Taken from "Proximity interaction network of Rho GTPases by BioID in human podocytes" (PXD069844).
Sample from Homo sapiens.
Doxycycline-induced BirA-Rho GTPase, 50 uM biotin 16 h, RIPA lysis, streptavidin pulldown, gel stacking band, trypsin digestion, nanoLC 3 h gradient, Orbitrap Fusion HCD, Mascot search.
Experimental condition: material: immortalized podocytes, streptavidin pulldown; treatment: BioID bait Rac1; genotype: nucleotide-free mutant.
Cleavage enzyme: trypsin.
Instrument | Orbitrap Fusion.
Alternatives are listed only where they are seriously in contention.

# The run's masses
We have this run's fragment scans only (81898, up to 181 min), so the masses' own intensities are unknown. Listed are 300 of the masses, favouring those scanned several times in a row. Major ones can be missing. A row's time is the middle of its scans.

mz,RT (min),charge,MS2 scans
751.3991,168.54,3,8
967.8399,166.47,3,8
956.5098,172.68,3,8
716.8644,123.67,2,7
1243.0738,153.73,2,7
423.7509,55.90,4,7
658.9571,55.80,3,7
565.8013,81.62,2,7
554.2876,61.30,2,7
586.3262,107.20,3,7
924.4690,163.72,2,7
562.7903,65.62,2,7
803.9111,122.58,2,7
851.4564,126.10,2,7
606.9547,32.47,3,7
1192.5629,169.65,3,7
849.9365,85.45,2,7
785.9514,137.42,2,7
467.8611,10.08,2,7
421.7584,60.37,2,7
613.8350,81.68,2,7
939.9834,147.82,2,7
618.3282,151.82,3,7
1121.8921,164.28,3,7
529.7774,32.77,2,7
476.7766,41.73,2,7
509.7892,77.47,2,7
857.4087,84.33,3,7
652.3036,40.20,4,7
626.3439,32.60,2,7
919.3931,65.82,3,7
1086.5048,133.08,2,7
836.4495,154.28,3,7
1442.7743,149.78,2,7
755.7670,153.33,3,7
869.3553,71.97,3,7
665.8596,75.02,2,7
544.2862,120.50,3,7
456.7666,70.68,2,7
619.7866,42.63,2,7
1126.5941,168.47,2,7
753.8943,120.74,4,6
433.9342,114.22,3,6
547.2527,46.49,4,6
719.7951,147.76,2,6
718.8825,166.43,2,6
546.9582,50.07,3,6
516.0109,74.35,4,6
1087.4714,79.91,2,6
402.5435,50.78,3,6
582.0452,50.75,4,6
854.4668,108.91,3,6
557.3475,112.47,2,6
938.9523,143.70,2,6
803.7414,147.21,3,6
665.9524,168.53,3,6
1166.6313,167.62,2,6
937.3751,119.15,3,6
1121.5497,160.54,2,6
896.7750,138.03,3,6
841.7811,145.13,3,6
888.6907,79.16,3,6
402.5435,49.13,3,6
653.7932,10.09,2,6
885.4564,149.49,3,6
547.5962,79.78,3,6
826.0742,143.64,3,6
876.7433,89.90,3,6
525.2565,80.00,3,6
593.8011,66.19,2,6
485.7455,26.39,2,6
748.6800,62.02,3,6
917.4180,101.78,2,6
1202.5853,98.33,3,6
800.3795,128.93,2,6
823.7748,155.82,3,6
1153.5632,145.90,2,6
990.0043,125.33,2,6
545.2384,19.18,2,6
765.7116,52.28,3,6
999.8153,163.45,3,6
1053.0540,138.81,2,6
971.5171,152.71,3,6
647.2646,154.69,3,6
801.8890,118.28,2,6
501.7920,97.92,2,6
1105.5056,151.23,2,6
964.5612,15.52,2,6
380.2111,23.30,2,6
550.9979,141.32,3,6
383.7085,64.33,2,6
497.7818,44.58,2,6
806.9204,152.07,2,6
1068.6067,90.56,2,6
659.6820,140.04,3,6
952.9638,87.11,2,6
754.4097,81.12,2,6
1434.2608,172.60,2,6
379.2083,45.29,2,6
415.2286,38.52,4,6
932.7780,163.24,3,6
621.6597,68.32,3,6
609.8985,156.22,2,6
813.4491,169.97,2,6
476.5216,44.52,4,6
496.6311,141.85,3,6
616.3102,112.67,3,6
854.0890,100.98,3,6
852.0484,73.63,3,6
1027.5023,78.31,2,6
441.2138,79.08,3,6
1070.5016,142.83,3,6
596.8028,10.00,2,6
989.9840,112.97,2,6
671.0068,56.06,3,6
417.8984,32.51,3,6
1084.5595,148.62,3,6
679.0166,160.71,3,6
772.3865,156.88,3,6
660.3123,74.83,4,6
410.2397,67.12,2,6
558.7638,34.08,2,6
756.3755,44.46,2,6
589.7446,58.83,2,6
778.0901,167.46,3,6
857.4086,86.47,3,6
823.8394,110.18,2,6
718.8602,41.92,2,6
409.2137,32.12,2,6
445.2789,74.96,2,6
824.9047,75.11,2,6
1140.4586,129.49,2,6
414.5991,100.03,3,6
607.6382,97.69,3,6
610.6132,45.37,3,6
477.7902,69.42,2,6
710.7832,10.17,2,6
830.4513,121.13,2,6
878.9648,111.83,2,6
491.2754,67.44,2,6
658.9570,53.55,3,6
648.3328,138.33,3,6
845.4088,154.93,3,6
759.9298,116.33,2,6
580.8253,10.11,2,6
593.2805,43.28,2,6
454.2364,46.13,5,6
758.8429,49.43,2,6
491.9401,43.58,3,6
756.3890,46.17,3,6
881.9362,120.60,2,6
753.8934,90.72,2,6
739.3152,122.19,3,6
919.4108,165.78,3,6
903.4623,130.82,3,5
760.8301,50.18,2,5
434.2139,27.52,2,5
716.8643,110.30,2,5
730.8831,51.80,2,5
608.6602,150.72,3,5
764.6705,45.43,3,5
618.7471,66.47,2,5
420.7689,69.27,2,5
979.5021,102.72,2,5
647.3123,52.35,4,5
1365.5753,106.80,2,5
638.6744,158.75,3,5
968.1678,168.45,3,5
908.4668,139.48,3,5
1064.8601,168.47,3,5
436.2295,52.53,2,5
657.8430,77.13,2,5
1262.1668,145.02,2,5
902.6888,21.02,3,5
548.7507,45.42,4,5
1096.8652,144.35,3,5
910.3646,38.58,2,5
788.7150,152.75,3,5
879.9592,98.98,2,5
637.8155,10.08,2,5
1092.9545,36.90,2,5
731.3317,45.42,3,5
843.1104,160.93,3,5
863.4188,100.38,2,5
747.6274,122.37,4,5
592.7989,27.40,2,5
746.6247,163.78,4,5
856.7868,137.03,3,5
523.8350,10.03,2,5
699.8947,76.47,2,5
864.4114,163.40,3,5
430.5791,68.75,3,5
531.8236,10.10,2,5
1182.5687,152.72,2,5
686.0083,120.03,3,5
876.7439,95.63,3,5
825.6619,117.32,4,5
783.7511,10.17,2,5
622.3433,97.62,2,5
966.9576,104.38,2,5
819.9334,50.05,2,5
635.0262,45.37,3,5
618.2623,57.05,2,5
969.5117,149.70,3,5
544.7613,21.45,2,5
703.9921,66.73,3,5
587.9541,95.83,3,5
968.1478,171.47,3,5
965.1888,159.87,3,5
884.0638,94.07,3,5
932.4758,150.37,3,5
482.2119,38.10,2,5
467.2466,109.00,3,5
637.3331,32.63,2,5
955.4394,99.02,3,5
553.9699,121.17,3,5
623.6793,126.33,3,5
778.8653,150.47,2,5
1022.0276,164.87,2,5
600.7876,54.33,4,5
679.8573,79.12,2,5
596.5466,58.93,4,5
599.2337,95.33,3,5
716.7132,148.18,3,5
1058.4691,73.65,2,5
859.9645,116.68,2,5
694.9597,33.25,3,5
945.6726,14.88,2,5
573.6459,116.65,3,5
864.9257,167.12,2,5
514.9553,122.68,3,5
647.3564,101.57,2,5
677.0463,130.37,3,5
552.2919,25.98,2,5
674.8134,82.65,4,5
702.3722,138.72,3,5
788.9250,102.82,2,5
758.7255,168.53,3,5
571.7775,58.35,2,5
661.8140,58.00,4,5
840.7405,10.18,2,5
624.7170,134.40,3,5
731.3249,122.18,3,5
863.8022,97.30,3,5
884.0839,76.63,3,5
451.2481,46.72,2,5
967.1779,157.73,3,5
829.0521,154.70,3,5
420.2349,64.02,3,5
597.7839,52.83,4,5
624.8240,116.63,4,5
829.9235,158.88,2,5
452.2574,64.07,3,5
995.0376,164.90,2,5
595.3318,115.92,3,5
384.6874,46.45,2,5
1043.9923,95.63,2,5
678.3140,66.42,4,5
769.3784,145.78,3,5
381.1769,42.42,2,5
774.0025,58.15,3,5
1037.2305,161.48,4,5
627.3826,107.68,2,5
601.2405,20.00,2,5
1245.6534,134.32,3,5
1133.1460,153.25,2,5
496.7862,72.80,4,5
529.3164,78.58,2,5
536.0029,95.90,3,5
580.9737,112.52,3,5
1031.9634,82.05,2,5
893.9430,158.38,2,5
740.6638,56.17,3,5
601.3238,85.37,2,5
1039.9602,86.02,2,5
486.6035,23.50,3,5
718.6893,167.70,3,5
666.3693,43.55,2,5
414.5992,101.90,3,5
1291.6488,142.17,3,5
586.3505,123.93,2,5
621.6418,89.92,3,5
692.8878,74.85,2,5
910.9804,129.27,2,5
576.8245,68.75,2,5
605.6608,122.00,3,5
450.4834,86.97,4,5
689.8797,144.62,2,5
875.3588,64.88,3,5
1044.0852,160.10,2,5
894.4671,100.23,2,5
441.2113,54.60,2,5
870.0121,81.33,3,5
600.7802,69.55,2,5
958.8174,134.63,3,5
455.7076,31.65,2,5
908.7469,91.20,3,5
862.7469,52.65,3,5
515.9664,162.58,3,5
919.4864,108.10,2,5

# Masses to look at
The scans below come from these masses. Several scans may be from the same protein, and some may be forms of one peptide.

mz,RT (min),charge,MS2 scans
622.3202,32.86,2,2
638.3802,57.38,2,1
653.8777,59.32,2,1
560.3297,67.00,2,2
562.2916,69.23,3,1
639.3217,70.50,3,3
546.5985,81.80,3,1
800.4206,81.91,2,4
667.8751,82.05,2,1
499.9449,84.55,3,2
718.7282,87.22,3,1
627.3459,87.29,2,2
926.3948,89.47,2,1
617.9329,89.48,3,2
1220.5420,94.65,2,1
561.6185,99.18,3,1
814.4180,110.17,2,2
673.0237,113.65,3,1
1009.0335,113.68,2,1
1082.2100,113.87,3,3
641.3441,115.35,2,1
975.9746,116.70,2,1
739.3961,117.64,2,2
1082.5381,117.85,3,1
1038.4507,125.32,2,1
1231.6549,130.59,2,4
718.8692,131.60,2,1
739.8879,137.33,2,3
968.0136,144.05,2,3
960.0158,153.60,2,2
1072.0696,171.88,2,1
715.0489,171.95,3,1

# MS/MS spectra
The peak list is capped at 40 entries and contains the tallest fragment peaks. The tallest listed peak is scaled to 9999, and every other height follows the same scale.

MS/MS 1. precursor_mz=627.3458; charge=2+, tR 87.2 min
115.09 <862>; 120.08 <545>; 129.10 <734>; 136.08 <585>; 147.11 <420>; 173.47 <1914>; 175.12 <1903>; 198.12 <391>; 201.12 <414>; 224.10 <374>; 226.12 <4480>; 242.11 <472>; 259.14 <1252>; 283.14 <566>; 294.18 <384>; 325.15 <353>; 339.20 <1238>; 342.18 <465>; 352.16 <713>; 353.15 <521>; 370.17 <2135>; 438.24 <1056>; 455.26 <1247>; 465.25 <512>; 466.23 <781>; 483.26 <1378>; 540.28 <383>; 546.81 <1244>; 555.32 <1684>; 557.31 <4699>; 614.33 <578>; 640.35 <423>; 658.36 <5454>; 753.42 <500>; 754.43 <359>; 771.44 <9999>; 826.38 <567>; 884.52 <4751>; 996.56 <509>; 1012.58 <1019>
Assigned peaks:
- y1 +R, 175.12
- y5, 557.31
- y6 +T, 658.36
- y7 +L, 771.44
- y8 +I, 884.52
- y9 +Q, 1012.58
- y10(2+) +P, 555.32
- b3 +SGP, 242.11
- b4 +Q, 370.17
- b5 +I, 483.26
- y5-NH3, 540.28
- y6-H2O, 640.35
- y10-NH3(2+), 546.81
- b3-H2O, 224.10
- b4-H2O, 352.16
- b4-NH3, 353.15
- b5-H2O, 465.25
- b5-NH3, 466.23
- a4, 342.18
- a5, 455.26
- int. PQ-CO, 198.12
- int. PQ, 226.12
- int. GPQ, 283.14
- int. PQI, 339.20
Proposed sequence: SGPQILTPLGDR
ID confidence: near certain, 99%
Runners-up: none found

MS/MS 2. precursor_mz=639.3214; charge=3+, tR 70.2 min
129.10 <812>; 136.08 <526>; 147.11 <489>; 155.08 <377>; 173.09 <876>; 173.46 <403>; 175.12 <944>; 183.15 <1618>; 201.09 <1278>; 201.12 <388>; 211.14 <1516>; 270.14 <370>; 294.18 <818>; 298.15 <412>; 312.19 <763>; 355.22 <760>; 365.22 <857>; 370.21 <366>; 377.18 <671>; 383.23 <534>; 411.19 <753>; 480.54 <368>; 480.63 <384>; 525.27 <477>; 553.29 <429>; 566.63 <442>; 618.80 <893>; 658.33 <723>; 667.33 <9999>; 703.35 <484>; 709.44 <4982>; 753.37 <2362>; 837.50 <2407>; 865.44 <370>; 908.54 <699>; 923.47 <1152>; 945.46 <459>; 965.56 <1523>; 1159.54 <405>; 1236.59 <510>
Assigned peaks:
- y1 +R, 175.12
- y6, 753.37
- y6(2+), 377.18
- y8 +GL, 923.47
- y11 +PTN[Deamidated], 1236.59
- y11(2+), 618.80
- y12(2+) +P, 667.33
- b2 +AE, 201.09
- b3 +P, 298.15
- y12-H2O(2+), 658.33
- a2, 173.09
- a3, 270.14
- int. PL-CO, 183.15
- int. PL, 211.14
- int. PLT-H2O, 294.18
- int. PLT, 312.19
- int. PLTA, 383.23
- int. PPTN[Deamidated], 411.19
Proposed sequence: AEPLTAPPTN[Deamidated]GLPHTQDR
ID confidence: toss-up, 40%
Runners-up: none found

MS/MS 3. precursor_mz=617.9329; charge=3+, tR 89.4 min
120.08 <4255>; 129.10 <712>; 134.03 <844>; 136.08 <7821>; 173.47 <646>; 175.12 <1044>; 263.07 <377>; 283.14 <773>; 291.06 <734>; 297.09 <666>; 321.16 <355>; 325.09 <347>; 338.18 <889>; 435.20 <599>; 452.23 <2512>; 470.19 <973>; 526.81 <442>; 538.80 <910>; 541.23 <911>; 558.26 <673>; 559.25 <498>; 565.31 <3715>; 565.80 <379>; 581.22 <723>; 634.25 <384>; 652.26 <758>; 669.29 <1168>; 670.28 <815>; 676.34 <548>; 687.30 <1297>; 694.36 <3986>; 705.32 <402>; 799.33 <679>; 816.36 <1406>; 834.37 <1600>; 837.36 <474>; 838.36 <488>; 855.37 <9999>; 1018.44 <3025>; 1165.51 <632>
Assigned peaks:
- y1 +R, 175.12
- y2 +Y, 338.18
- y3 +N, 452.23
- y4 +L, 565.31
- y5 +E, 694.36
- y6 +C[Carboxymethyl], 855.37
- y7 +Y, 1018.44
- y8 +F, 1165.51
- b6, 687.30
- b7 +F, 834.37
- y2-NH3, 321.16
- y3-NH3, 435.20
- y5-H2O, 676.34
- y6-H2O, 837.36
- b4-H2O, 470.19
- b5-H2O, 541.23
- b6-H2O, 669.29
- b7-H2O, 816.36
- int. C[Carboxymethyl]E-CO, 263.07
- int. C[Carboxymethyl]E, 291.06
- int. YC[Carboxymethyl]-CO, 297.09
- int. YC[Carboxymethyl], 325.09
- immonium F, 120.08
- immonium Y, 136.08
Proposed sequence: EDKDAQFYC[Carboxymethyl]ELNYR
ID confidence: near certain, 99%
Runners-up: none found

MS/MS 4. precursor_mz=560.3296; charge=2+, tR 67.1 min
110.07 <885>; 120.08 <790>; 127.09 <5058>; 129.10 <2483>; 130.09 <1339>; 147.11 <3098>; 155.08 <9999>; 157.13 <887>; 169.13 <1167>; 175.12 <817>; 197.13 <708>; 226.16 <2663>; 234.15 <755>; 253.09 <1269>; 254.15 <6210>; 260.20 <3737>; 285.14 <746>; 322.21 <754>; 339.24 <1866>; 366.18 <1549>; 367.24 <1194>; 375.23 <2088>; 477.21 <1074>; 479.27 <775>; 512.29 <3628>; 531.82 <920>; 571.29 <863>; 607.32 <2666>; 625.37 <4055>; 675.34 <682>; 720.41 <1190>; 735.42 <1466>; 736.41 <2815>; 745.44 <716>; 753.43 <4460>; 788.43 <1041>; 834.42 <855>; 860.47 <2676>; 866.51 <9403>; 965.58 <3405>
Assigned peaks:
- y1 +K, 147.11
- y2 +L, 260.20
- y3 +D, 375.23
- y4 +H, 512.29
- y5 +L, 625.37
- y6 +Q, 753.43
- y7 +L, 866.51
- y8 +V, 965.58
- y9(2+) +P, 531.82
- b2 +GP, 155.08
- b3 +V, 254.15
- b4 +L, 367.24
- b7 +QLH, 745.44
- b8 +D, 860.47
- y1-H2O, 129.10
- y1-NH3, 130.09
- y6-H2O, 735.42
- y6-NH3, 736.41
- a2, 127.09
- a3, 226.16
- a4, 339.24
- int. PV-CO, 169.13
- int. PV, 197.13
- int. HD, 253.09
- int. LHD, 366.18
- int. LHDL, 479.27
- immonium H, 110.07
Proposed sequence: GPVLQLHDLK
ID confidence: near certain, 99%
Runners-up: none found

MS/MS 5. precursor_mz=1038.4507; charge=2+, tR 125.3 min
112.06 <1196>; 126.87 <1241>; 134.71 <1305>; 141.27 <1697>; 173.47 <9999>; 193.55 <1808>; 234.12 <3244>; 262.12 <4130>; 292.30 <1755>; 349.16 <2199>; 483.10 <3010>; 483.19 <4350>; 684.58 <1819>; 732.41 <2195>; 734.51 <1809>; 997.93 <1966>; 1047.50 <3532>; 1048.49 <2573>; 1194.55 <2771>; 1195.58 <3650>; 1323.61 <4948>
Assigned peaks:
- y9, 1047.50
- y10 +F, 1194.55
- y11 +E, 1323.61
- b2 +NF, 262.12
- b3 +S, 349.16
- a2, 234.12
Proposed sequence: NFSC[Carboxymethyl]GSVEFDEADLESLR
ID confidence: very likely, 90%
Runners-up: none found

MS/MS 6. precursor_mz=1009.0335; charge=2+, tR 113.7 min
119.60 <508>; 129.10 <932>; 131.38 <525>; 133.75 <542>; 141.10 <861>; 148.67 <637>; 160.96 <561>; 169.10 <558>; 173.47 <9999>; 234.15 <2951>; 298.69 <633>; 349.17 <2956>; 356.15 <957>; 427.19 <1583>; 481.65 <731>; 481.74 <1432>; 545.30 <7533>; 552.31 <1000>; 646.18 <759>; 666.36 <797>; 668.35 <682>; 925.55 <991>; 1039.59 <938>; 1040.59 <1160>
Assigned peaks:
- y2 +SK, 234.15
- y3 +N[Deamidated], 349.17
- y5 +PV, 545.30
- y9, 925.55
- y10 +N, 1039.59
- b2 +AP, 169.10
- b4 +EE, 427.19
- y1-H2O, 129.10
- a2, 141.10
- int. PEE, 356.15
- int. PNIQV, 552.31
- int. PNIQVN, 666.36
- y10 M+1, 1040.59
Proposed sequence: APEEPNIQVNPLGIPVN[Deamidated]SK
ID confidence: very likely, 90%
Runners-up: none found

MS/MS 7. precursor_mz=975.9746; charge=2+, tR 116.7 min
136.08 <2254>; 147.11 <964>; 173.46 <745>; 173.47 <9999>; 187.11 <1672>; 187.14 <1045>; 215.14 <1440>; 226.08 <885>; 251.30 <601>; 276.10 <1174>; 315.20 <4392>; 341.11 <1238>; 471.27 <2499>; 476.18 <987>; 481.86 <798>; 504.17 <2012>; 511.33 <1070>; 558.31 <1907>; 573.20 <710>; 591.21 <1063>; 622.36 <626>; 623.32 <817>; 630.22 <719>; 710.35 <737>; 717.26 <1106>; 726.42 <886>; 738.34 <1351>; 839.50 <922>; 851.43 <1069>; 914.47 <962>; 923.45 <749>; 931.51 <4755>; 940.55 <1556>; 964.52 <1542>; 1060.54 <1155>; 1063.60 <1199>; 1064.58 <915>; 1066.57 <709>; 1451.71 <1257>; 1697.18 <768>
Assigned peaks:
- y1 +K, 147.11
- y3 +PA, 315.20
- y5 +PV, 511.33
- y7 +SQ, 726.42
- y8 +L, 839.50
- y9 +T, 940.55
- b3 +AN[Ammonia-loss]G, 226.08
- b4 +D, 341.11
- b5 +Y, 504.17
- b6 +S, 591.21
- y6-NH3, 622.36
- b7-H2O, 630.22
- a5, 476.18
- immonium Y, 136.08
Proposed sequence: AN[Ammonia-loss]GDYSGSYLTLSQPVPAK
ID confidence: likely, 70%
Runners-up: none found

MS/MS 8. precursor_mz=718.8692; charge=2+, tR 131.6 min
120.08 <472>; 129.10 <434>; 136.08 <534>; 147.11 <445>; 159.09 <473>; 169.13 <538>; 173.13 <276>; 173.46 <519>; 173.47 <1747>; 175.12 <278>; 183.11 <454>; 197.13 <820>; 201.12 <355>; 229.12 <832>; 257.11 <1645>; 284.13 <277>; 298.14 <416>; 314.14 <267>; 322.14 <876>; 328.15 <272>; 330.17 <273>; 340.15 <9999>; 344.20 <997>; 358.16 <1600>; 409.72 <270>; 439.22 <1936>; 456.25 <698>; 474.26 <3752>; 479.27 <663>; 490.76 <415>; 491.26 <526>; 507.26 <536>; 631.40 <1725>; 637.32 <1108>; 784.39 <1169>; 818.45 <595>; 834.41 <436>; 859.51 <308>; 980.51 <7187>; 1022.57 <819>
Assigned peaks:
- y1 +K, 147.11
- y4 +PTE, 474.26
- y5 +Y, 637.32
- y6 +F, 784.39
- y8 +PV, 980.51
- y8(2+), 490.76
- b2 +[Formyl]-EV, 257.11
- b3 +T, 358.16
- y1-H2O, 129.10
- y4-H2O, 456.25
- b3-H2O, 340.15
- b4-H2O, 439.22
- a2, 229.12
- a3, 330.17
- int. VP-CO, 169.13
- int. VT-CO, 173.13
- int. VT-H2O, 183.11
- int. VP, 197.13
- int. VT, 201.12
- int. PTE, 328.15
- int. PVF, 344.20
- int. PVFY, 507.26
- immonium F, 120.08
- immonium Y, 136.08
Proposed sequence: [Formyl]-EVTVPVFYPTEK
ID confidence: very likely, 85%
Runners-up: none found

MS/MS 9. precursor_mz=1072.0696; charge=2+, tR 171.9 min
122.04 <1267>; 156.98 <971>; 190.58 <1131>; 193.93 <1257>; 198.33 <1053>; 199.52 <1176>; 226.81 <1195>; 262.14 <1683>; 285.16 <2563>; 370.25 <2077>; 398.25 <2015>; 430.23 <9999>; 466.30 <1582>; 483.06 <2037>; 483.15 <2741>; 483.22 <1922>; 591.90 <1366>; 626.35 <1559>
Assigned peaks:
- y2 +DK, 262.14
- y4 +PA, 430.23
- b3 +IGN, 285.16
- b4 +I, 398.25
- b6 +LD, 626.35
- a4, 370.25
Proposed sequence: IGNILDLC[Carboxymethyl]TALSALSGIPADK
ID confidence: very likely, 90%
Runners-up: none found

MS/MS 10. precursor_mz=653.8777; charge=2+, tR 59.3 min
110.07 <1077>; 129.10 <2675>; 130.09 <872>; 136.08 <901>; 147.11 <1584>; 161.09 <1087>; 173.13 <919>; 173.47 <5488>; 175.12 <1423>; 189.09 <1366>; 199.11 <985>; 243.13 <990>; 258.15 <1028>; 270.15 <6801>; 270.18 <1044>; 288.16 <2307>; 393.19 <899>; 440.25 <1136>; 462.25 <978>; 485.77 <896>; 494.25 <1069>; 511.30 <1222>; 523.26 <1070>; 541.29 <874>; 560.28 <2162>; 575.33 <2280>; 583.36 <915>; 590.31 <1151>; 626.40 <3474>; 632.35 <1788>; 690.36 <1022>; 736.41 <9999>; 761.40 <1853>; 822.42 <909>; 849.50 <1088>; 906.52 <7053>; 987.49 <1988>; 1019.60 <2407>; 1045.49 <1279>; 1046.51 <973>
Assigned peaks:
- y1 +K, 147.11
- y4 +HVQ, 511.30
- y6 +PQ, 736.41
- y7 +L, 849.50
- y8 +G, 906.52
- y9 +L, 1019.60
- b2 +ST, 189.09
- b3 +V, 288.16
- y1-H2O, 129.10
- y1-NH3, 130.09
- y2-NH3, 258.15
- b3-H2O, 270.15
- b5-H2O, 440.25
- a2, 161.09
- int. PQHV, 462.25
- immonium H, 110.07
Proposed sequence: STVLGLPQHVQK
ID confidence: near certain, 99%
Runners-up: none found

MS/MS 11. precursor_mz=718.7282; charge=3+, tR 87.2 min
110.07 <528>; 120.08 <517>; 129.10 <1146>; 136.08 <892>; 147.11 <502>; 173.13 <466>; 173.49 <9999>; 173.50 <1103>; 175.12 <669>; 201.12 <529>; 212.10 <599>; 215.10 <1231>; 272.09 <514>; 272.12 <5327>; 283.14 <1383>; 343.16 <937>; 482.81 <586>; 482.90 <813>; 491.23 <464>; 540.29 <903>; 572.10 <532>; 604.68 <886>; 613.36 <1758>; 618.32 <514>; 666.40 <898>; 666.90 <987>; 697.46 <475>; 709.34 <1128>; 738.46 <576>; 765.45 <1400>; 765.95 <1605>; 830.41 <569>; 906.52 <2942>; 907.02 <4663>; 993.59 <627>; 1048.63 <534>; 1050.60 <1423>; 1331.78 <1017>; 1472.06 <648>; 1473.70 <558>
Assigned peaks:
- y1 +R, 175.12
- y6, 738.46
- y9 +PSA, 993.59
- y10 +G, 1050.60
- y13 +PAL, 1331.78
- y15(2+) +PT, 765.45
- y19(2+), 906.52
- b2 +[Formyl]-SV, 215.10
- b3 +G, 272.12
- b4 +A, 343.16
- int. PGG, 212.10
- int. GAPG, 283.14
- y15(2+) M+1, 765.95
- y19(2+) M+1, 907.02
Proposed sequence: [Formyl]-SVGAPGGAPTPALGPSAPQKPLR
ID confidence: long shot, 25%
Runners-up: S[Formyl]VGAPGGAPTPALGPSAPQKPLR (long shot, 10%)
Positional isomers that this scan does not fully resolve.

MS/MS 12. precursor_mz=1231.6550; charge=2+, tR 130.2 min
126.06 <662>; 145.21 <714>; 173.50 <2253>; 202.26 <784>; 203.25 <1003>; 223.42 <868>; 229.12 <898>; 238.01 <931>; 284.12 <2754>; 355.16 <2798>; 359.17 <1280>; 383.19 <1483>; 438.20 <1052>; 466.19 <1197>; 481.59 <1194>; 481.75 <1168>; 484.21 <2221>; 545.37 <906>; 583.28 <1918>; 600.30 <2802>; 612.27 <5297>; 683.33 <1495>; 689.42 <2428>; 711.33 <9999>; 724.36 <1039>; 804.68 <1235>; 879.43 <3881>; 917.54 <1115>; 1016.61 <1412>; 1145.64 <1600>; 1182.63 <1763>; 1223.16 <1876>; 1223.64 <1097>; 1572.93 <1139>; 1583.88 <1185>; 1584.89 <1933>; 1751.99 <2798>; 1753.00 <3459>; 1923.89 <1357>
Assigned peaks:
- y5, 545.37
- y7 +GS, 689.42
- y9 +EV, 917.54
- y10 +V, 1016.61
- y11 +E, 1145.64
- y17, 1751.99
- b4, 383.19
- b6 +AE, 583.28
- b7 +Q, 711.33
- b9 +PA, 879.43
- prec-NH3(2+), 1223.16
- int. VE, 229.12
- int. PGE, 284.12
- int. EQP, 355.16
- int. PGEAE, 484.21
- int. PGEAEQ, 612.27
- y17 M+1, 1753.00
Proposed sequence: VPGEAEQPAPELVEVEVGSTALLK
ID confidence: very likely, 90%
Runners-up: none found

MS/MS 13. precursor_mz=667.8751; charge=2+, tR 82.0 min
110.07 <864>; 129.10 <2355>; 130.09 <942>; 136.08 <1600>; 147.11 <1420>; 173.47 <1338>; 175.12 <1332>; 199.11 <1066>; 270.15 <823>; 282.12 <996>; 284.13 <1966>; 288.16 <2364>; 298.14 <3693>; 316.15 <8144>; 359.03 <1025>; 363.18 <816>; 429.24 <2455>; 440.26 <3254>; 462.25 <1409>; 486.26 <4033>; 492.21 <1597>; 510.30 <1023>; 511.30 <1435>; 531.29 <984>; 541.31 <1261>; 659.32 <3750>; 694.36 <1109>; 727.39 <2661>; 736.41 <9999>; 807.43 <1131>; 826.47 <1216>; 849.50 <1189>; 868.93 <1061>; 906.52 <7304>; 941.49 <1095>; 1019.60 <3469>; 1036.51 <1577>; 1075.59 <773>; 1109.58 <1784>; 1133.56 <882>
Compared with scan 10, this peptide measures about 27.99 Da heavier. Shared peaks include scan 10's y1, y4, y6, y7, y8 and y9. Shifted by that mass: scan 10's b3 to 316.15.
Assigned peaks:
- y1 +K, 147.11
- y4 +HVQ, 511.30
- y6 +PQ, 736.41
- y7 +L, 849.50
- y8 +G, 906.52
- y9 +L, 1019.60
- y9(2+), 510.30
- b3 +[Formyl]-STV, 316.15
- b4 +L, 429.24
- b5 +G, 486.26
- y1-H2O, 129.10
- y1-NH3, 130.09
- b3-H2O, 298.14
- b8-NH3, 807.43
- a3, 288.16
- int. PQH, 363.18
- int. PQHV, 462.25
- immonium H, 110.07
Proposed sequence: [Formyl]-STVLGLPQHVQK
ID confidence: likely, 80%
Runners-up: S[Formyl]TVLGLPQHVQK (long shot, 5%)
Positional isomers that this scan does not fully resolve.

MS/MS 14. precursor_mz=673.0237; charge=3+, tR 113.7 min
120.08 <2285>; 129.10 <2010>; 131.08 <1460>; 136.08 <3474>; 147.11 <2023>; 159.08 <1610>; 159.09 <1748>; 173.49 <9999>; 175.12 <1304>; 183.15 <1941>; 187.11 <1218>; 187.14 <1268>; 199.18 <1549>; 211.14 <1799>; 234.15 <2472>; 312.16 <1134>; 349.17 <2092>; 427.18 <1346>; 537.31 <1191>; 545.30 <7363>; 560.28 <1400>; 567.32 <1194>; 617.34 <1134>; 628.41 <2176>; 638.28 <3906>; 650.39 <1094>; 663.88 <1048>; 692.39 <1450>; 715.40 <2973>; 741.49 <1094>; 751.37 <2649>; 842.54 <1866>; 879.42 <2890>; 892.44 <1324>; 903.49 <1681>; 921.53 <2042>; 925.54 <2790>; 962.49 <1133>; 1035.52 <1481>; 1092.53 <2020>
Same neutral mass as scan 6, in a different charge state and at about the same time. Recurring here: scan 6's b4, y2, y3, y5 and y9.
Assigned peaks:
- y1 +K, 147.11
- y2 +S, 234.15
- y3 +N[Deamidated], 349.17
- y5 +PV, 545.30
- y7 +GI, 715.40
- y9 +PL, 925.54
- b4, 427.18
- b6 +PN, 638.28
- b7 +I, 751.37
- b8 +Q, 879.42
- b10 +VN, 1092.53
- y1-H2O, 129.10
- int. PVN[Deamidated], 312.16
Proposed sequence: APEEPNIQVNPLGIPVN[Deamidated]SK
ID confidence: near certain, 98%
Runners-up: none found

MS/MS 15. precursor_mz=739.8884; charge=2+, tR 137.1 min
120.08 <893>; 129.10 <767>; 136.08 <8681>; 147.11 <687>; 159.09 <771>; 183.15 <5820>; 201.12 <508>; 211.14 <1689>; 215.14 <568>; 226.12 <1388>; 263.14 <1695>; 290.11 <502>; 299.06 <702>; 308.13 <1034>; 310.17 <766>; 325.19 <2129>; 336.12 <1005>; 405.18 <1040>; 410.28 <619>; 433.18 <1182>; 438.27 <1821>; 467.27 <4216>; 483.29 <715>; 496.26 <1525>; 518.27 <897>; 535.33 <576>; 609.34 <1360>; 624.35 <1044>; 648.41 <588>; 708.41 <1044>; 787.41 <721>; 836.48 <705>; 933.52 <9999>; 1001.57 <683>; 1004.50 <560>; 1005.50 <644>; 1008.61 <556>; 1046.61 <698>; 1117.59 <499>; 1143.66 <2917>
Assigned peaks:
- y1 +K, 147.11
- y2 +Y, 310.17
- y3 +W, 496.26
- y4 +I, 609.34
- y5 +V, 708.41
- y6 +Q, 836.48
- y7 +P, 933.52
- y7(2+), 467.27
- y8 +I, 1046.61
- y9 +P, 1143.66
- b3 +N[Deamidated]GY, 336.12
- b4 +P, 433.18
- y1-H2O, 129.10
- a3, 308.13
- a4, 405.18
- int. PI-CO, 183.15
- int. PI, 211.14
- int. PQ, 226.12
- int. PQV, 325.19
- int. IPQV, 438.27
- int. PQVIW, 624.35
- int. PIPQVI, 648.41
- immonium Y, 136.08
- immonium W, 159.09
Proposed sequence: N[Deamidated]GYPIPQVIWYK
ID confidence: near certain, 98%
Runners-up: none found

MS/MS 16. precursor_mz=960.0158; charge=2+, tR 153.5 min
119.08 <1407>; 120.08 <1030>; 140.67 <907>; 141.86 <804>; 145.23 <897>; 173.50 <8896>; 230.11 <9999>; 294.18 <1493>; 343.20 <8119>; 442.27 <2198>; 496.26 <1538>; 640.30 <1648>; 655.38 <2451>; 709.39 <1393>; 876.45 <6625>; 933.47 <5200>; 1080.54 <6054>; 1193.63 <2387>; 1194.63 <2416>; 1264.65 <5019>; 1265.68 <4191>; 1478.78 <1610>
Assigned peaks:
- y2 +FK, 294.18
- y4 +MA, 496.26
- y7 +PPW, 876.45
- y8 +G, 933.47
- y9 +F, 1080.54
- y10 +I, 1193.63
- y11 +A, 1264.65
- b2 +TQ, 230.11
- b3 +L, 343.20
- b4 +V, 442.27
- b6 +NV, 655.38
- b7-NH3, 709.39
- immonium F, 120.08
- y10 M+1, 1194.63
Proposed sequence: TQLVNVAIFGPPWMAFK
ID confidence: near certain, 99%
Runners-up: none found

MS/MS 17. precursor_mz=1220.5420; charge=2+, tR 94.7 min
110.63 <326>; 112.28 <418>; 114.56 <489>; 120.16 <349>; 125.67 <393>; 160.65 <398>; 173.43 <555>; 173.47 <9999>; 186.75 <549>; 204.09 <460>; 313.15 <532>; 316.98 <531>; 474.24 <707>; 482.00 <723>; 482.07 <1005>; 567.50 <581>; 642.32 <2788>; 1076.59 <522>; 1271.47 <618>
Assigned peaks:
- y4, 474.24
- y6 +PA, 642.32
- b4, 313.15
Proposed sequence: SPGASVSSSLTSLC[Carboxymethyl]SSSSDPAPSDR
ID confidence: toss-up, 60%
Runners-up: none found

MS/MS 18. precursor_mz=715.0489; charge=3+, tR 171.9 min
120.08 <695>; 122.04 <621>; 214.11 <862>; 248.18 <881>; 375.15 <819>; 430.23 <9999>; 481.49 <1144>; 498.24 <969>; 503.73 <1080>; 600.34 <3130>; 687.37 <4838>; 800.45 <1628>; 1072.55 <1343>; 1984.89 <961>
Assigned peaks:
- y4, 430.23
- y6 +GI, 600.34
- y7 +S, 687.37
- y8 +L, 800.45
- b10, 1072.55
Proposed sequence: IGNILDLC[Carboxymethyl]TALSALSGIPADK
ID confidence: very likely, 90%
Runners-up: none found

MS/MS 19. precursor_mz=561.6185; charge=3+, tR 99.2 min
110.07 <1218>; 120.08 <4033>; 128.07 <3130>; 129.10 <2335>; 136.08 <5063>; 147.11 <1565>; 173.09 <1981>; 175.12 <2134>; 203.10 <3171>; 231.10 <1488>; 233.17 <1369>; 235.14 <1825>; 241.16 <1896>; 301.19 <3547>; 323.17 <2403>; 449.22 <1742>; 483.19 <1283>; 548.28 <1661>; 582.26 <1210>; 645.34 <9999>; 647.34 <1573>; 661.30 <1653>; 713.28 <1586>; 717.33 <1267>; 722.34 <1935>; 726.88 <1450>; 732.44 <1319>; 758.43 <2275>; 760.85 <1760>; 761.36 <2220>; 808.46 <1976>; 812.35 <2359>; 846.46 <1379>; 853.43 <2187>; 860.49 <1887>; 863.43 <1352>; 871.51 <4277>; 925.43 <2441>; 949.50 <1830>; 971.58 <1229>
Assigned peaks:
- y1 +R, 175.12
- y3 +C[Carboxymethyl]L, 449.22
- y4 +V, 548.28
- y5 +P, 645.34
- y5(2+), 323.17
- y6 +I, 758.43
- y7 +I, 871.51
- y12(2+), 726.88
- b2 +TE, 231.10
- b6, 713.28
- b7 +V, 812.35
- b8 +I, 925.43
- a2, 203.10
- int. DTEH, 483.19
- immonium H, 110.07
Proposed sequence: TEDTEHVIIPVC[Carboxymethyl]LR
ID confidence: near certain, 99%
Runners-up: none found

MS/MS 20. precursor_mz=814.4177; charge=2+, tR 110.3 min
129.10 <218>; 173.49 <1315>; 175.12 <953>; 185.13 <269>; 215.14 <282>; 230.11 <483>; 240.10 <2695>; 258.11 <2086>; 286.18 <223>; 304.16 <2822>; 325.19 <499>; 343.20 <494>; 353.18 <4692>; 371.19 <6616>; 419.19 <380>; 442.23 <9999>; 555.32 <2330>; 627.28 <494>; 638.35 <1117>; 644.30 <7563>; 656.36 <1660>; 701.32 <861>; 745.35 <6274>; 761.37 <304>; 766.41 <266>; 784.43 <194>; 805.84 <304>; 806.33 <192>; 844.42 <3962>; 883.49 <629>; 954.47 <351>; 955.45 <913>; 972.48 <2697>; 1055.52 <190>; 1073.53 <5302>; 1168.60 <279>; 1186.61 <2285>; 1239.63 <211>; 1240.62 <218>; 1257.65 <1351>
Assigned peaks:
- y1 +R, 175.12
- y2 +E, 304.16
- y3 +D, 419.19
- y5 +PQ, 644.30
- y6 +T, 745.35
- y7 +V, 844.42
- y8 +Q, 972.48
- y9 +T, 1073.53
- y10 +L, 1186.61
- y11 +A, 1257.65
- b3 +[Formyl]-GAT, 258.11
- b4 +L, 371.19
- b5 +A, 442.23
- b6 +L, 555.32
- b7 +T, 656.36
- b8 +Q, 784.43
- b9 +V, 883.49
- y5-NH3, 627.28
- y8-H2O, 954.47
- y8-NH3, 955.45
- y9-H2O, 1055.52
- y10-H2O, 1168.60
- y11-H2O, 1239.63
- y11-NH3, 1240.62
- b3-H2O, 240.10
- b4-H2O, 353.18
- b7-H2O, 638.35
- b8-H2O, 766.41
- a3, 230.11
- a4, 343.20
- int. LA, 185.13
- int. TL, 215.14
- int. ATL, 286.18
Proposed sequence: [Formyl]-GATLALTQVTPQDER
ID confidence: very likely, 85%
Runners-up: none found

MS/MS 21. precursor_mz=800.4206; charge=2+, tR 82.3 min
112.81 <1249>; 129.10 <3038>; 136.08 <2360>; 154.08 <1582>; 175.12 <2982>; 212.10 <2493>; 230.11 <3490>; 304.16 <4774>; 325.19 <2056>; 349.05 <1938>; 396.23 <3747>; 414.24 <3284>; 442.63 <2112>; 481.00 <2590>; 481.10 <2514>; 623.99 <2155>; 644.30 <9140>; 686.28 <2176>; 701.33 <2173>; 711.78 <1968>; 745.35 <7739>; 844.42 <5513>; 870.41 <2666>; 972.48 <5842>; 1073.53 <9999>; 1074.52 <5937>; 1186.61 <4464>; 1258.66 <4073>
Compared with scan 20, the neutral mass is about 27.99 Da lighter. Shared peaks include scan 20's y1, y2, y5, y6, y7, y8, y9 and y10. Moved by the same mass: that scan's b3 to 230.11, b5 to 414.24.
Assigned peaks:
- y1 +R, 175.12
- y2 +E, 304.16
- y5 +PQD, 644.30
- y6 +T, 745.35
- y7 +V, 844.42
- y8 +Q, 972.48
- y9 +T, 1073.53
- y10 +L, 1186.61
- b3 +GAT, 230.11
- b5 +LA, 414.24
- b3-H2O, 212.10
- b4-H2O, 325.19
- b5-H2O, 396.23
Proposed sequence: GATLALTQVTPQDER
ID confidence: near certain, 99%
Runners-up: none found

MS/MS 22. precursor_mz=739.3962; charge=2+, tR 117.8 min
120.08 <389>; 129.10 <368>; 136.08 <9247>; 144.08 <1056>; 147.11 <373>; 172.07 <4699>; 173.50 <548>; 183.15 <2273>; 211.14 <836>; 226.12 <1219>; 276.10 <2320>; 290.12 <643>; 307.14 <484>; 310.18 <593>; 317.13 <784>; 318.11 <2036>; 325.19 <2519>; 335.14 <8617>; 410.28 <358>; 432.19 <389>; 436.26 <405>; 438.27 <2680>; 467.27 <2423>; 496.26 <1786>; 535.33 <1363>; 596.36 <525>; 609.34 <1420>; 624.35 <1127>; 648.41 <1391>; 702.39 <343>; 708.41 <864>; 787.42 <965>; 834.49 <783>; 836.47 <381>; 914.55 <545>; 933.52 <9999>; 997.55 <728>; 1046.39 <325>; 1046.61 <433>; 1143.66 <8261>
Compared with scan 15, the neutral mass is about 0.98 Da lighter. Shared peaks include that scan's y3, y4, y5, y6, y7, y7(2+), y8 and y9. Shifted by that mass: scan 15's b3 to 335.14, b4 to 432.19.
Assigned peaks:
- y1 +K, 147.11
- y2 +Y, 310.18
- y3 +W, 496.26
- y4 +I, 609.34
- y5 +V, 708.41
- y6 +Q, 836.47
- y7 +P, 933.52
- y7(2+), 467.27
- y8 +I, 1046.61
- y9 +P, 1143.66
- b2 +NG, 172.07
- b3 +Y, 335.14
- b4 +P, 432.19
- y1-H2O, 129.10
- b3-H2O, 317.13
- b3-NH3, 318.11
- a2, 144.08
- a3, 307.14
- int. PI-CO, 183.15
- int. PI, 211.14
- int. PQ, 226.12
- int. PQV, 325.19
- int. PIPQ, 436.26
- int. IPQV, 438.27
- int. PIPQV, 535.33
- int. PQVIW, 624.35
- int. PIPQVI, 648.41
- int. PQVIWY, 787.42
- immonium Y, 136.08
Proposed sequence: NGYPIPQVIWYK
ID confidence: near certain, 99%
Runners-up: none found

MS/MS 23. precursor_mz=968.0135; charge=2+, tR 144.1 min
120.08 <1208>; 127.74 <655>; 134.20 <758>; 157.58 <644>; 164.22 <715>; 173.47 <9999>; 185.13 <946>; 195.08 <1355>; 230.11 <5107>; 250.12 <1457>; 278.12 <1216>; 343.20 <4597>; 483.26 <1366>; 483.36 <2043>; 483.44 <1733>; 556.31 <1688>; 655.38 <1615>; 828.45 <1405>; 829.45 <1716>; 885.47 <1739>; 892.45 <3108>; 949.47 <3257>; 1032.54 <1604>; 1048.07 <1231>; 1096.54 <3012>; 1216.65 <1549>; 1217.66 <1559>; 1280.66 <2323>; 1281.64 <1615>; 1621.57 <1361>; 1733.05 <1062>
Compared with scan 16, the neutral mass is about 16.00 Da heavier. Recurring here: that scan's b2, b3 and b6. Shifted by that mass: scan 16's y7 to 892.45, y8 to 949.47, y9 to 1096.54, y11 to 1280.66.
Assigned peaks:
- y7, 892.45
- y8 +G, 949.47
- y9 +F, 1096.54
- y11 +AI, 1280.66
- b2 +TQ, 230.11
- b3 +L, 343.20
- b5 +VN, 556.31
- b6 +V, 655.38
- y8-CH4SO, 885.47
- y9-CH4SO, 1032.54
- int. AI, 185.13
- immonium F, 120.08
Proposed sequence: TQLVNVAIFGPPWM[Oxidation]AFK
ID confidence: very likely, 90%
Runners-up: none found

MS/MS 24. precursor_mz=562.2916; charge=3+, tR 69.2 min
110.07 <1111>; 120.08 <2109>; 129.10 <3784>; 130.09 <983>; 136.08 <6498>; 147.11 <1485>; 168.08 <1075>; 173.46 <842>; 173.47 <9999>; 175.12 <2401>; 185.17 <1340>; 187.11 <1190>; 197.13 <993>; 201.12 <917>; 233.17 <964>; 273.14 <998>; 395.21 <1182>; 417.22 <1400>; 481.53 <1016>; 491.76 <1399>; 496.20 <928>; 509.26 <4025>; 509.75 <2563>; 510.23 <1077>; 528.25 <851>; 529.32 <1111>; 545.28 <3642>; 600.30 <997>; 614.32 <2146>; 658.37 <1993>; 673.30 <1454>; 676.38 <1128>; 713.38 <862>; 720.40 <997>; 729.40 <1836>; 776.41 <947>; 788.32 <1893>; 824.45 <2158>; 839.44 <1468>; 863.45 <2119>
Assigned peaks:
- y1 +R, 175.12
- y3 +QN, 417.22
- y4 +Q, 545.28
- y4(2+), 273.14
- y5 +L, 658.37
- y6 +A, 729.40
- b5, 600.30
- b6 +L, 713.38
- y4-NH3, 528.25
- y13-H2O(2+), 776.41
Proposed sequence: DKQEVLDQALQQNR
ID confidence: near certain, 99%
Runners-up: none found

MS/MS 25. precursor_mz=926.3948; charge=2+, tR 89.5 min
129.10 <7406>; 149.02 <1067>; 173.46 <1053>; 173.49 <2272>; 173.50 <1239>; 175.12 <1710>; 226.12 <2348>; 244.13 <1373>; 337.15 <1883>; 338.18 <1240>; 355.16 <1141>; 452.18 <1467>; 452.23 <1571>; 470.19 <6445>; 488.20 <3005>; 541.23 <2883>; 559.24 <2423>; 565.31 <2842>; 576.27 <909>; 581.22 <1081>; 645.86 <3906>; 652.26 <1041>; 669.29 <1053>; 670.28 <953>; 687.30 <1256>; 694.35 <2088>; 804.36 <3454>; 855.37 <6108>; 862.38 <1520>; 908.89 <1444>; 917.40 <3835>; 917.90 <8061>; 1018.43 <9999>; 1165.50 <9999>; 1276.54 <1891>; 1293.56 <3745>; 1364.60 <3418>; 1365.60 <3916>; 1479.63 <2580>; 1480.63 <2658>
The same neutral mass as scan 3, in a different charge state and at about the same time. The peaks in common include that scan's y1, y2, y3, y4, y5, y6, y7 and y8.
Assigned peaks:
- y1 +R, 175.12
- y2 +Y, 338.18
- y3 +N, 452.23
- y4 +L, 565.31
- y5 +E, 694.35
- y6 +C[Carboxymethyl], 855.37
- y7 +Y, 1018.43
- y8 +F, 1165.50
- y9 +Q, 1293.56
- y10 +A, 1364.60
- y11 +D, 1479.63
- y12(2+) +K, 804.36
- b4, 488.20
- b5 +A, 559.24
- b6 +Q, 687.30
- y9-NH3, 1276.54
- b3-H2O, 355.16
- b4-H2O, 470.19
- b5-H2O, 541.23
- b6-H2O, 669.29
- b6-NH3, 670.28
- prec-H2O(2+), 917.40
- int. DK, 244.13
- prec-H2O(2+) M+1, 917.90
- y10 M+1, 1365.60
- y11 M+1, 1480.63
Proposed sequence: EDKDAQFYC[Carboxymethyl]ELNYR
ID confidence: near certain, 99%
Runners-up: none found

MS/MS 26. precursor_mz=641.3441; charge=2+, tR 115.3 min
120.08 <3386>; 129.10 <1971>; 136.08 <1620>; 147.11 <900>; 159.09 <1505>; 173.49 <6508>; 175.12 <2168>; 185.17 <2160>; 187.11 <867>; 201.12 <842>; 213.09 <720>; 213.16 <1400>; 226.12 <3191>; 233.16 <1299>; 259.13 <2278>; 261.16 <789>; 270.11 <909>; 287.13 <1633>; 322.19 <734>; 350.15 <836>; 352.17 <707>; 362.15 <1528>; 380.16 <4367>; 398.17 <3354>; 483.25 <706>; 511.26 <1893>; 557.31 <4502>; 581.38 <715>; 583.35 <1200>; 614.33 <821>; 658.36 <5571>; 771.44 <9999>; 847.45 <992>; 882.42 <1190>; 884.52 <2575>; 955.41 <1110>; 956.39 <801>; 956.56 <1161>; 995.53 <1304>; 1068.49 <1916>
Against scan 1, the neutral mass is about 28.00 Da heavier. The peaks in common include that scan's y1, y5, y6, y7 and y8. Moved by the same mass: scan 1's b3 to 270.11, b4 to 398.17, b5 to 511.26.
Assigned peaks:
- y1 +R, 175.12
- y5, 557.31
- y6 +T, 658.36
- y7 +L, 771.44
- y8 +I, 884.52
- b3 +[Formyl]-SGP, 270.11
- b4 +Q, 398.17
- b5 +I, 511.26
- b4-H2O, 380.16
- a5, 483.25
- int. PQ, 226.12
Proposed sequence: [Formyl]-SGPQILTPLGDR
ID confidence: likely, 70%
Runners-up: S[Formyl]GPQILTPLGDR (long shot, 15%)
Positional isomers that this scan does not fully resolve.

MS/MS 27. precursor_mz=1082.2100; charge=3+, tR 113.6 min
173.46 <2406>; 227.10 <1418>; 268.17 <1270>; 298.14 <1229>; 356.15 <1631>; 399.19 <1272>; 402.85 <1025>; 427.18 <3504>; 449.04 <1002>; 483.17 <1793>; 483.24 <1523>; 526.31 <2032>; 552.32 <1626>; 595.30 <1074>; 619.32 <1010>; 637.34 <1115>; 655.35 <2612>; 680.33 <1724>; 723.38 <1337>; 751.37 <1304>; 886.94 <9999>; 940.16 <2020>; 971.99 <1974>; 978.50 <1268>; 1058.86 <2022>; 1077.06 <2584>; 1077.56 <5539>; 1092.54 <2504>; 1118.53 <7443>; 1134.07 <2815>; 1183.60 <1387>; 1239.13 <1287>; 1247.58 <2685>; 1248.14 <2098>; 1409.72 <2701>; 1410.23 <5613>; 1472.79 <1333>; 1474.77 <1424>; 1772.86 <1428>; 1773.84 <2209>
Relative to scan 14, this peptide measures about 1227.56 Da heavier. The peaks in common include scan 14's b4, b7 and b10. Moved by the same mass: scan 14's y5 to 1772.86 (y16 here).
Assigned peaks:
- y10, 1118.53
- y11 +E, 1247.58
- y16, 1772.86
- y16(2+), 886.94
- y18(2+) +GI, 971.99
- y20(2+) +PL, 1077.06
- y21(2+) +N, 1134.07
- y22(2+) +V, 1183.60
- y26(2+), 1409.72
- b3 +APE, 298.14
- b4 +E, 427.18
- b7 +PNI, 751.37
- b9 +QV, 978.50
- b10 +N, 1092.54
- b14, 1472.79
- y23-NH3(2+), 1239.13
- a4, 399.19
- int. PE, 227.10
- int. PLG, 268.17
- int. PEE, 356.15
- int. PVNSK, 526.31
- int. PNIQV, 552.32
- int. PVNSKE, 655.35
- int. PEEPNI, 680.33
- y20(2+) M+1, 1077.56
- y26(2+) M+1, 1410.23
Proposed sequence: APEEPNIQVNPLGIPVNSKEPEEVATC[Carboxymethyl]VGR
ID confidence: very likely, 90%
Runners-up: none found

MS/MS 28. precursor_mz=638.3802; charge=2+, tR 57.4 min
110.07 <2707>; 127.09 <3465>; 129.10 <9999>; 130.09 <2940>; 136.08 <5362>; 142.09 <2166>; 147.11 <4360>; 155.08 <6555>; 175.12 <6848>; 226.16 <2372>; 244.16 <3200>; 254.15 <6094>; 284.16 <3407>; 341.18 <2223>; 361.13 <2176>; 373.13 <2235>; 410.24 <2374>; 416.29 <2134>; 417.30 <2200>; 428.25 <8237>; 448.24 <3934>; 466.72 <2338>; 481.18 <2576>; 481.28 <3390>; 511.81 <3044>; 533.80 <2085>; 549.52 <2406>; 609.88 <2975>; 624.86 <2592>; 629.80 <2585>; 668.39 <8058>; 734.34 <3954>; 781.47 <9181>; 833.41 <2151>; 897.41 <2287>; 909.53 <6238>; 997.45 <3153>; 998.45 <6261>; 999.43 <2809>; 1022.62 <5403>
Against scan 4, the neutral mass is about 156.10 Da heavier. The peaks in common include that scan's b2 and b3. Moved by the same mass: scan 4's y2 to 416.29 (y3 here), y4 to 668.39 (y5 here), y5 to 781.47 (y6 here), y6 to 909.53 (y7 here), y7 to 1022.62 (y8 here).
Assigned peaks:
- y1 +R, 175.12
- y3 +LK, 416.29
- y5 +HD, 668.39
- y6 +L, 781.47
- y7 +Q, 909.53
- y8 +L, 1022.62
- y8(2+), 511.81
- y10(2+) +PV, 609.88
- b2 +GP, 155.08
- b3 +V, 254.15
- a2, 127.09
- a3, 226.16
- immonium H, 110.07
Proposed sequence: GPVLQLHDLKR
ID confidence: near certain, 99%
Runners-up: none found

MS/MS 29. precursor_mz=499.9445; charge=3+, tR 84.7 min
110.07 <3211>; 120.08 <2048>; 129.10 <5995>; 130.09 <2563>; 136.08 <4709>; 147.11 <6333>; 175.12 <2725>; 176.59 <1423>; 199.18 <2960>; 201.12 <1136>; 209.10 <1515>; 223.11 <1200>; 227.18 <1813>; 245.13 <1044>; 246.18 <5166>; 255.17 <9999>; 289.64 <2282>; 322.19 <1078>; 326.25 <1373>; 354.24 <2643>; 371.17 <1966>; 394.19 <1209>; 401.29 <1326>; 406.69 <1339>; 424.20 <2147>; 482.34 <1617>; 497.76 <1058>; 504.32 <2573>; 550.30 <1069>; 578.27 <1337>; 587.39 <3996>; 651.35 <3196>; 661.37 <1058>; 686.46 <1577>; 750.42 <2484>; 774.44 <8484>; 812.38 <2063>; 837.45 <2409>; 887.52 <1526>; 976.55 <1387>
Assigned peaks:
- y1 +K, 147.11
- y4 +PFL, 504.32
- y8, 976.55
- b2 +HA, 209.10
- b4 +NA, 394.19
- b9(2+), 497.76
- y1-H2O, 129.10
- y1-NH3, 130.09
- immonium H, 110.07
- immonium F, 120.08
Proposed sequence: HANAKPFEVPFLK
ID confidence: very likely, 90%
Runners-up: none found

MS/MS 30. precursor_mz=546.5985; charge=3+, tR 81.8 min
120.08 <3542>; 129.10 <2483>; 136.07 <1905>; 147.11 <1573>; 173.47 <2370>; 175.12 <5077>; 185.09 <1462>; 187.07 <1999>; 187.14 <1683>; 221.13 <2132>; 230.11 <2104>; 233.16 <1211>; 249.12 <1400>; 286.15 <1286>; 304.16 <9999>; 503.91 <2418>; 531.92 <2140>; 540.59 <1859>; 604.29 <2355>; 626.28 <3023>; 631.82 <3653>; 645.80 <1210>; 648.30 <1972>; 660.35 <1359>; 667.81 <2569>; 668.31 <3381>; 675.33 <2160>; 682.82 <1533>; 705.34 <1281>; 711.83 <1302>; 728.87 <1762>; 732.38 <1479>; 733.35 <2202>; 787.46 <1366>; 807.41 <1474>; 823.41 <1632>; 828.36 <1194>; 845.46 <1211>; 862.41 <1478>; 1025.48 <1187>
Assigned peaks: -
Proposed sequence: no reliable match

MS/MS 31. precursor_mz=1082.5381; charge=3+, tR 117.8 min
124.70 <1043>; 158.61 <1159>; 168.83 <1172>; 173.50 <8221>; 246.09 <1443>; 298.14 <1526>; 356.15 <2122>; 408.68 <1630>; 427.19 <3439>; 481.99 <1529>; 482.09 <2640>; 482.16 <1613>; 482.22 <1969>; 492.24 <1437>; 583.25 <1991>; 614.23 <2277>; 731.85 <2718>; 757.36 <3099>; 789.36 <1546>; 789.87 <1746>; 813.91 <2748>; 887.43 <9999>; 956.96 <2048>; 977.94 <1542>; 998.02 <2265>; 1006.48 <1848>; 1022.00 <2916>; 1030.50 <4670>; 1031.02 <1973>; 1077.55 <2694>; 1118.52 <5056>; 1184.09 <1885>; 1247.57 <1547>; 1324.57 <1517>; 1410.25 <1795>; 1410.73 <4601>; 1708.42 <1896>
Against scan 27, this peptide measures about 0.98 Da heavier. Recurring here: that scan's b3, b4, y10 and y11. Moved by the same mass, divided by the ion's charge: scan 27's y16(2+) to 887.43, y20(2+) to 1077.55, y22(2+) to 1184.09.
Assigned peaks:
- y10, 1118.52
- y11 +E, 1247.57
- y13(2+) +SK, 731.85
- y14(2+) +N[Deamidated], 789.36
- y16(2+) +PV, 887.43
- y20(2+), 1077.55
- y22(2+) +VN, 1184.09
- b3 +APE, 298.14
- b4 +E, 427.19
- int. PEE, 356.15
- y14(2+) M+1, 789.87
Proposed sequence: APEEPNIQVNPLGIPVN[Deamidated]SKEPEEVATC[Carboxymethyl]VGR
ID confidence: very likely, 90%
Runners-up: none found

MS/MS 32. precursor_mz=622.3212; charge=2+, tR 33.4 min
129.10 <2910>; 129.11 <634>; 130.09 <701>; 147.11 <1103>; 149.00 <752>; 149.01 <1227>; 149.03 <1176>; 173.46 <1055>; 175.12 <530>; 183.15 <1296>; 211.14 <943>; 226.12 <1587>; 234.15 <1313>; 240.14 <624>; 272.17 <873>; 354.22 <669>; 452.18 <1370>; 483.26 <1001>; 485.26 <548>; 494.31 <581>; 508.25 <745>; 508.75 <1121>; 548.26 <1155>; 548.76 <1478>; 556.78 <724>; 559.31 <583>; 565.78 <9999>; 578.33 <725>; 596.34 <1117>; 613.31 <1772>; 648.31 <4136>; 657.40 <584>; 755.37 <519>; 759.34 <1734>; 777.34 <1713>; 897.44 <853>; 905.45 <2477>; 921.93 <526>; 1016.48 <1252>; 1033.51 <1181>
Assigned peaks:
- y1 +K, 147.11
- y2 +S, 234.15
- y4 +GC[Carboxymethyl], 452.18
- y6 +PV, 648.31
- y7 +E, 777.34
- y8 +K, 905.45
- y9 +Q, 1033.51
- y10(2+) +P, 565.78
- b2 +LP, 211.14
- b5 +QKE, 596.34
- y1-H2O, 129.10
- y1-NH3, 130.09
- y7-H2O, 759.34
- y9-NH3, 1016.48
- y9-H2O(2+), 508.25
- y9-NH3(2+), 508.75
- y10-H2O(2+), 556.78
- b5-H2O, 578.33
- a2, 183.15
- prec-H2O(2+), 613.31
- int. PQ, 226.12
- int. PQK, 354.22
- int. PQKE, 483.26
Proposed sequence: LPQKEPVGC[Carboxymethyl]SK
ID confidence: near certain, 99%
Runners-up: none found

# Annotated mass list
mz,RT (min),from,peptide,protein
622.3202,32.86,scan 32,LPQKEPVGC[Carboxymethyl]SK,NHSL3
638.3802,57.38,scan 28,GPVLQLHDLKR,MCAM
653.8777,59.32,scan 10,STVLGLPQHVQK,NHSL3
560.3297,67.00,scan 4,GPVLQLHDLK,MCAM
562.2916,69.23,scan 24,DKQEVLDQALQQNR,CEP89
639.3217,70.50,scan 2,AEPLTAPPTN[Deamidated]GLPHTQDR (only a guess),"NHSL3, if the peptide is right"
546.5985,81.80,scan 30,no label,-
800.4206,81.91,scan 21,GATLALTQVTPQDER,MCAM
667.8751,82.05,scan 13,[Formyl]-STVLGLPQHVQK (site uncertain),NHSL3
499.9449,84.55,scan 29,HANAKPFEVPFLK,NUDT5
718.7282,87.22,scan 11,[Formyl]-SVGAPGGAPTPALGPSAPQKPLR (only a guess),"NHSL3, if the peptide is right"
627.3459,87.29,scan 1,SGPQILTPLGDR,NHSL3
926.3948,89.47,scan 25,EDKDAQFYC[Carboxymethyl]ELNYR,MCAM
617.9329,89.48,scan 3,EDKDAQFYC[Carboxymethyl]ELNYR,MCAM
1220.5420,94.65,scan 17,SPGASVSSSLTSLC[Carboxymethyl]SSSSDPAPSDR (uncertain),"NHSL3, if the peptide is right"
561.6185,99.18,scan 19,TEDTEHVIIPVC[Carboxymethyl]LR,USP15
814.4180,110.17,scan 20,[Formyl]-GATLALTQVTPQDER,MCAM
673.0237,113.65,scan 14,APEEPNIQVNPLGIPVN[Deamidated]SK,MCAM
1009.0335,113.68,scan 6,APEEPNIQVNPLGIPVN[Deamidated]SK,MCAM
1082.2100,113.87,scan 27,APEEPNIQVNPLGIPVNSKEPEEVATC[Carboxymethyl]VGR,MCAM
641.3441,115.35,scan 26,[Formyl]-SGPQILTPLGDR (site uncertain),NHSL3
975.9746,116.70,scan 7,AN[Ammonia-loss]GDYSGSYLTLSQPVPAK (uncertain),"PHLDB2, if the peptide is right"
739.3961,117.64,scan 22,NGYPIPQVIWYK,MCAM
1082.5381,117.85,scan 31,APEEPNIQVNPLGIPVN[Deamidated]SKEPEEVATC[Carboxymethyl]VGR,MCAM
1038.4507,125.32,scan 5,NFSC[Carboxymethyl]GSVEFDEADLESLR,PHLDB2
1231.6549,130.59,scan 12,VPGEAEQPAPELVEVEVGSTALLK,MCAM
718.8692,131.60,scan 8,[Formyl]-EVTVPVFYPTEK,MCAM
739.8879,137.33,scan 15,N[Deamidated]GYPIPQVIWYK,MCAM
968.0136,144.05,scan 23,TQLVNVAIFGPPWM[Oxidation]AFK,MCAM
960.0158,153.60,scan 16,TQLVNVAIFGPPWMAFK,MCAM
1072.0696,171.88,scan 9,IGNILDLC[Carboxymethyl]TALSALSGIPADK,USP15
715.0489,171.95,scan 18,IGNILDLC[Carboxymethyl]TALSALSGIPADK,USP15

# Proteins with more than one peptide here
- Scans 1, 10, 13, 26 and 32: 3 peptides of NHS-like protein 3 (NHSL3, Q9P206). These scans cover residues 161-172, 587-598 and 796-806 of its 1035 residues. Scans 2, 11 and 17 may belong here too.
- Scans 3, 4, 6, 8, 12, 14, 15, 16, 20, 21, 22, 23, 25, 27, 28 and 31: 10 peptides of Cell surface glycoprotein MUC18 (MCAM, P43121). These scans cover residues 24-47, 98-112, 135-176, 215-228, 240-251, 389-399 and 420-436 of its 646 residues.
- Scans 9, 18 and 19: 2 peptides of Ubiquitin carboxyl-terminal hydrolase 15 (USP15, Q9Y4E8). These scans cover residues 499-519 and 559-572 of its 981 residues.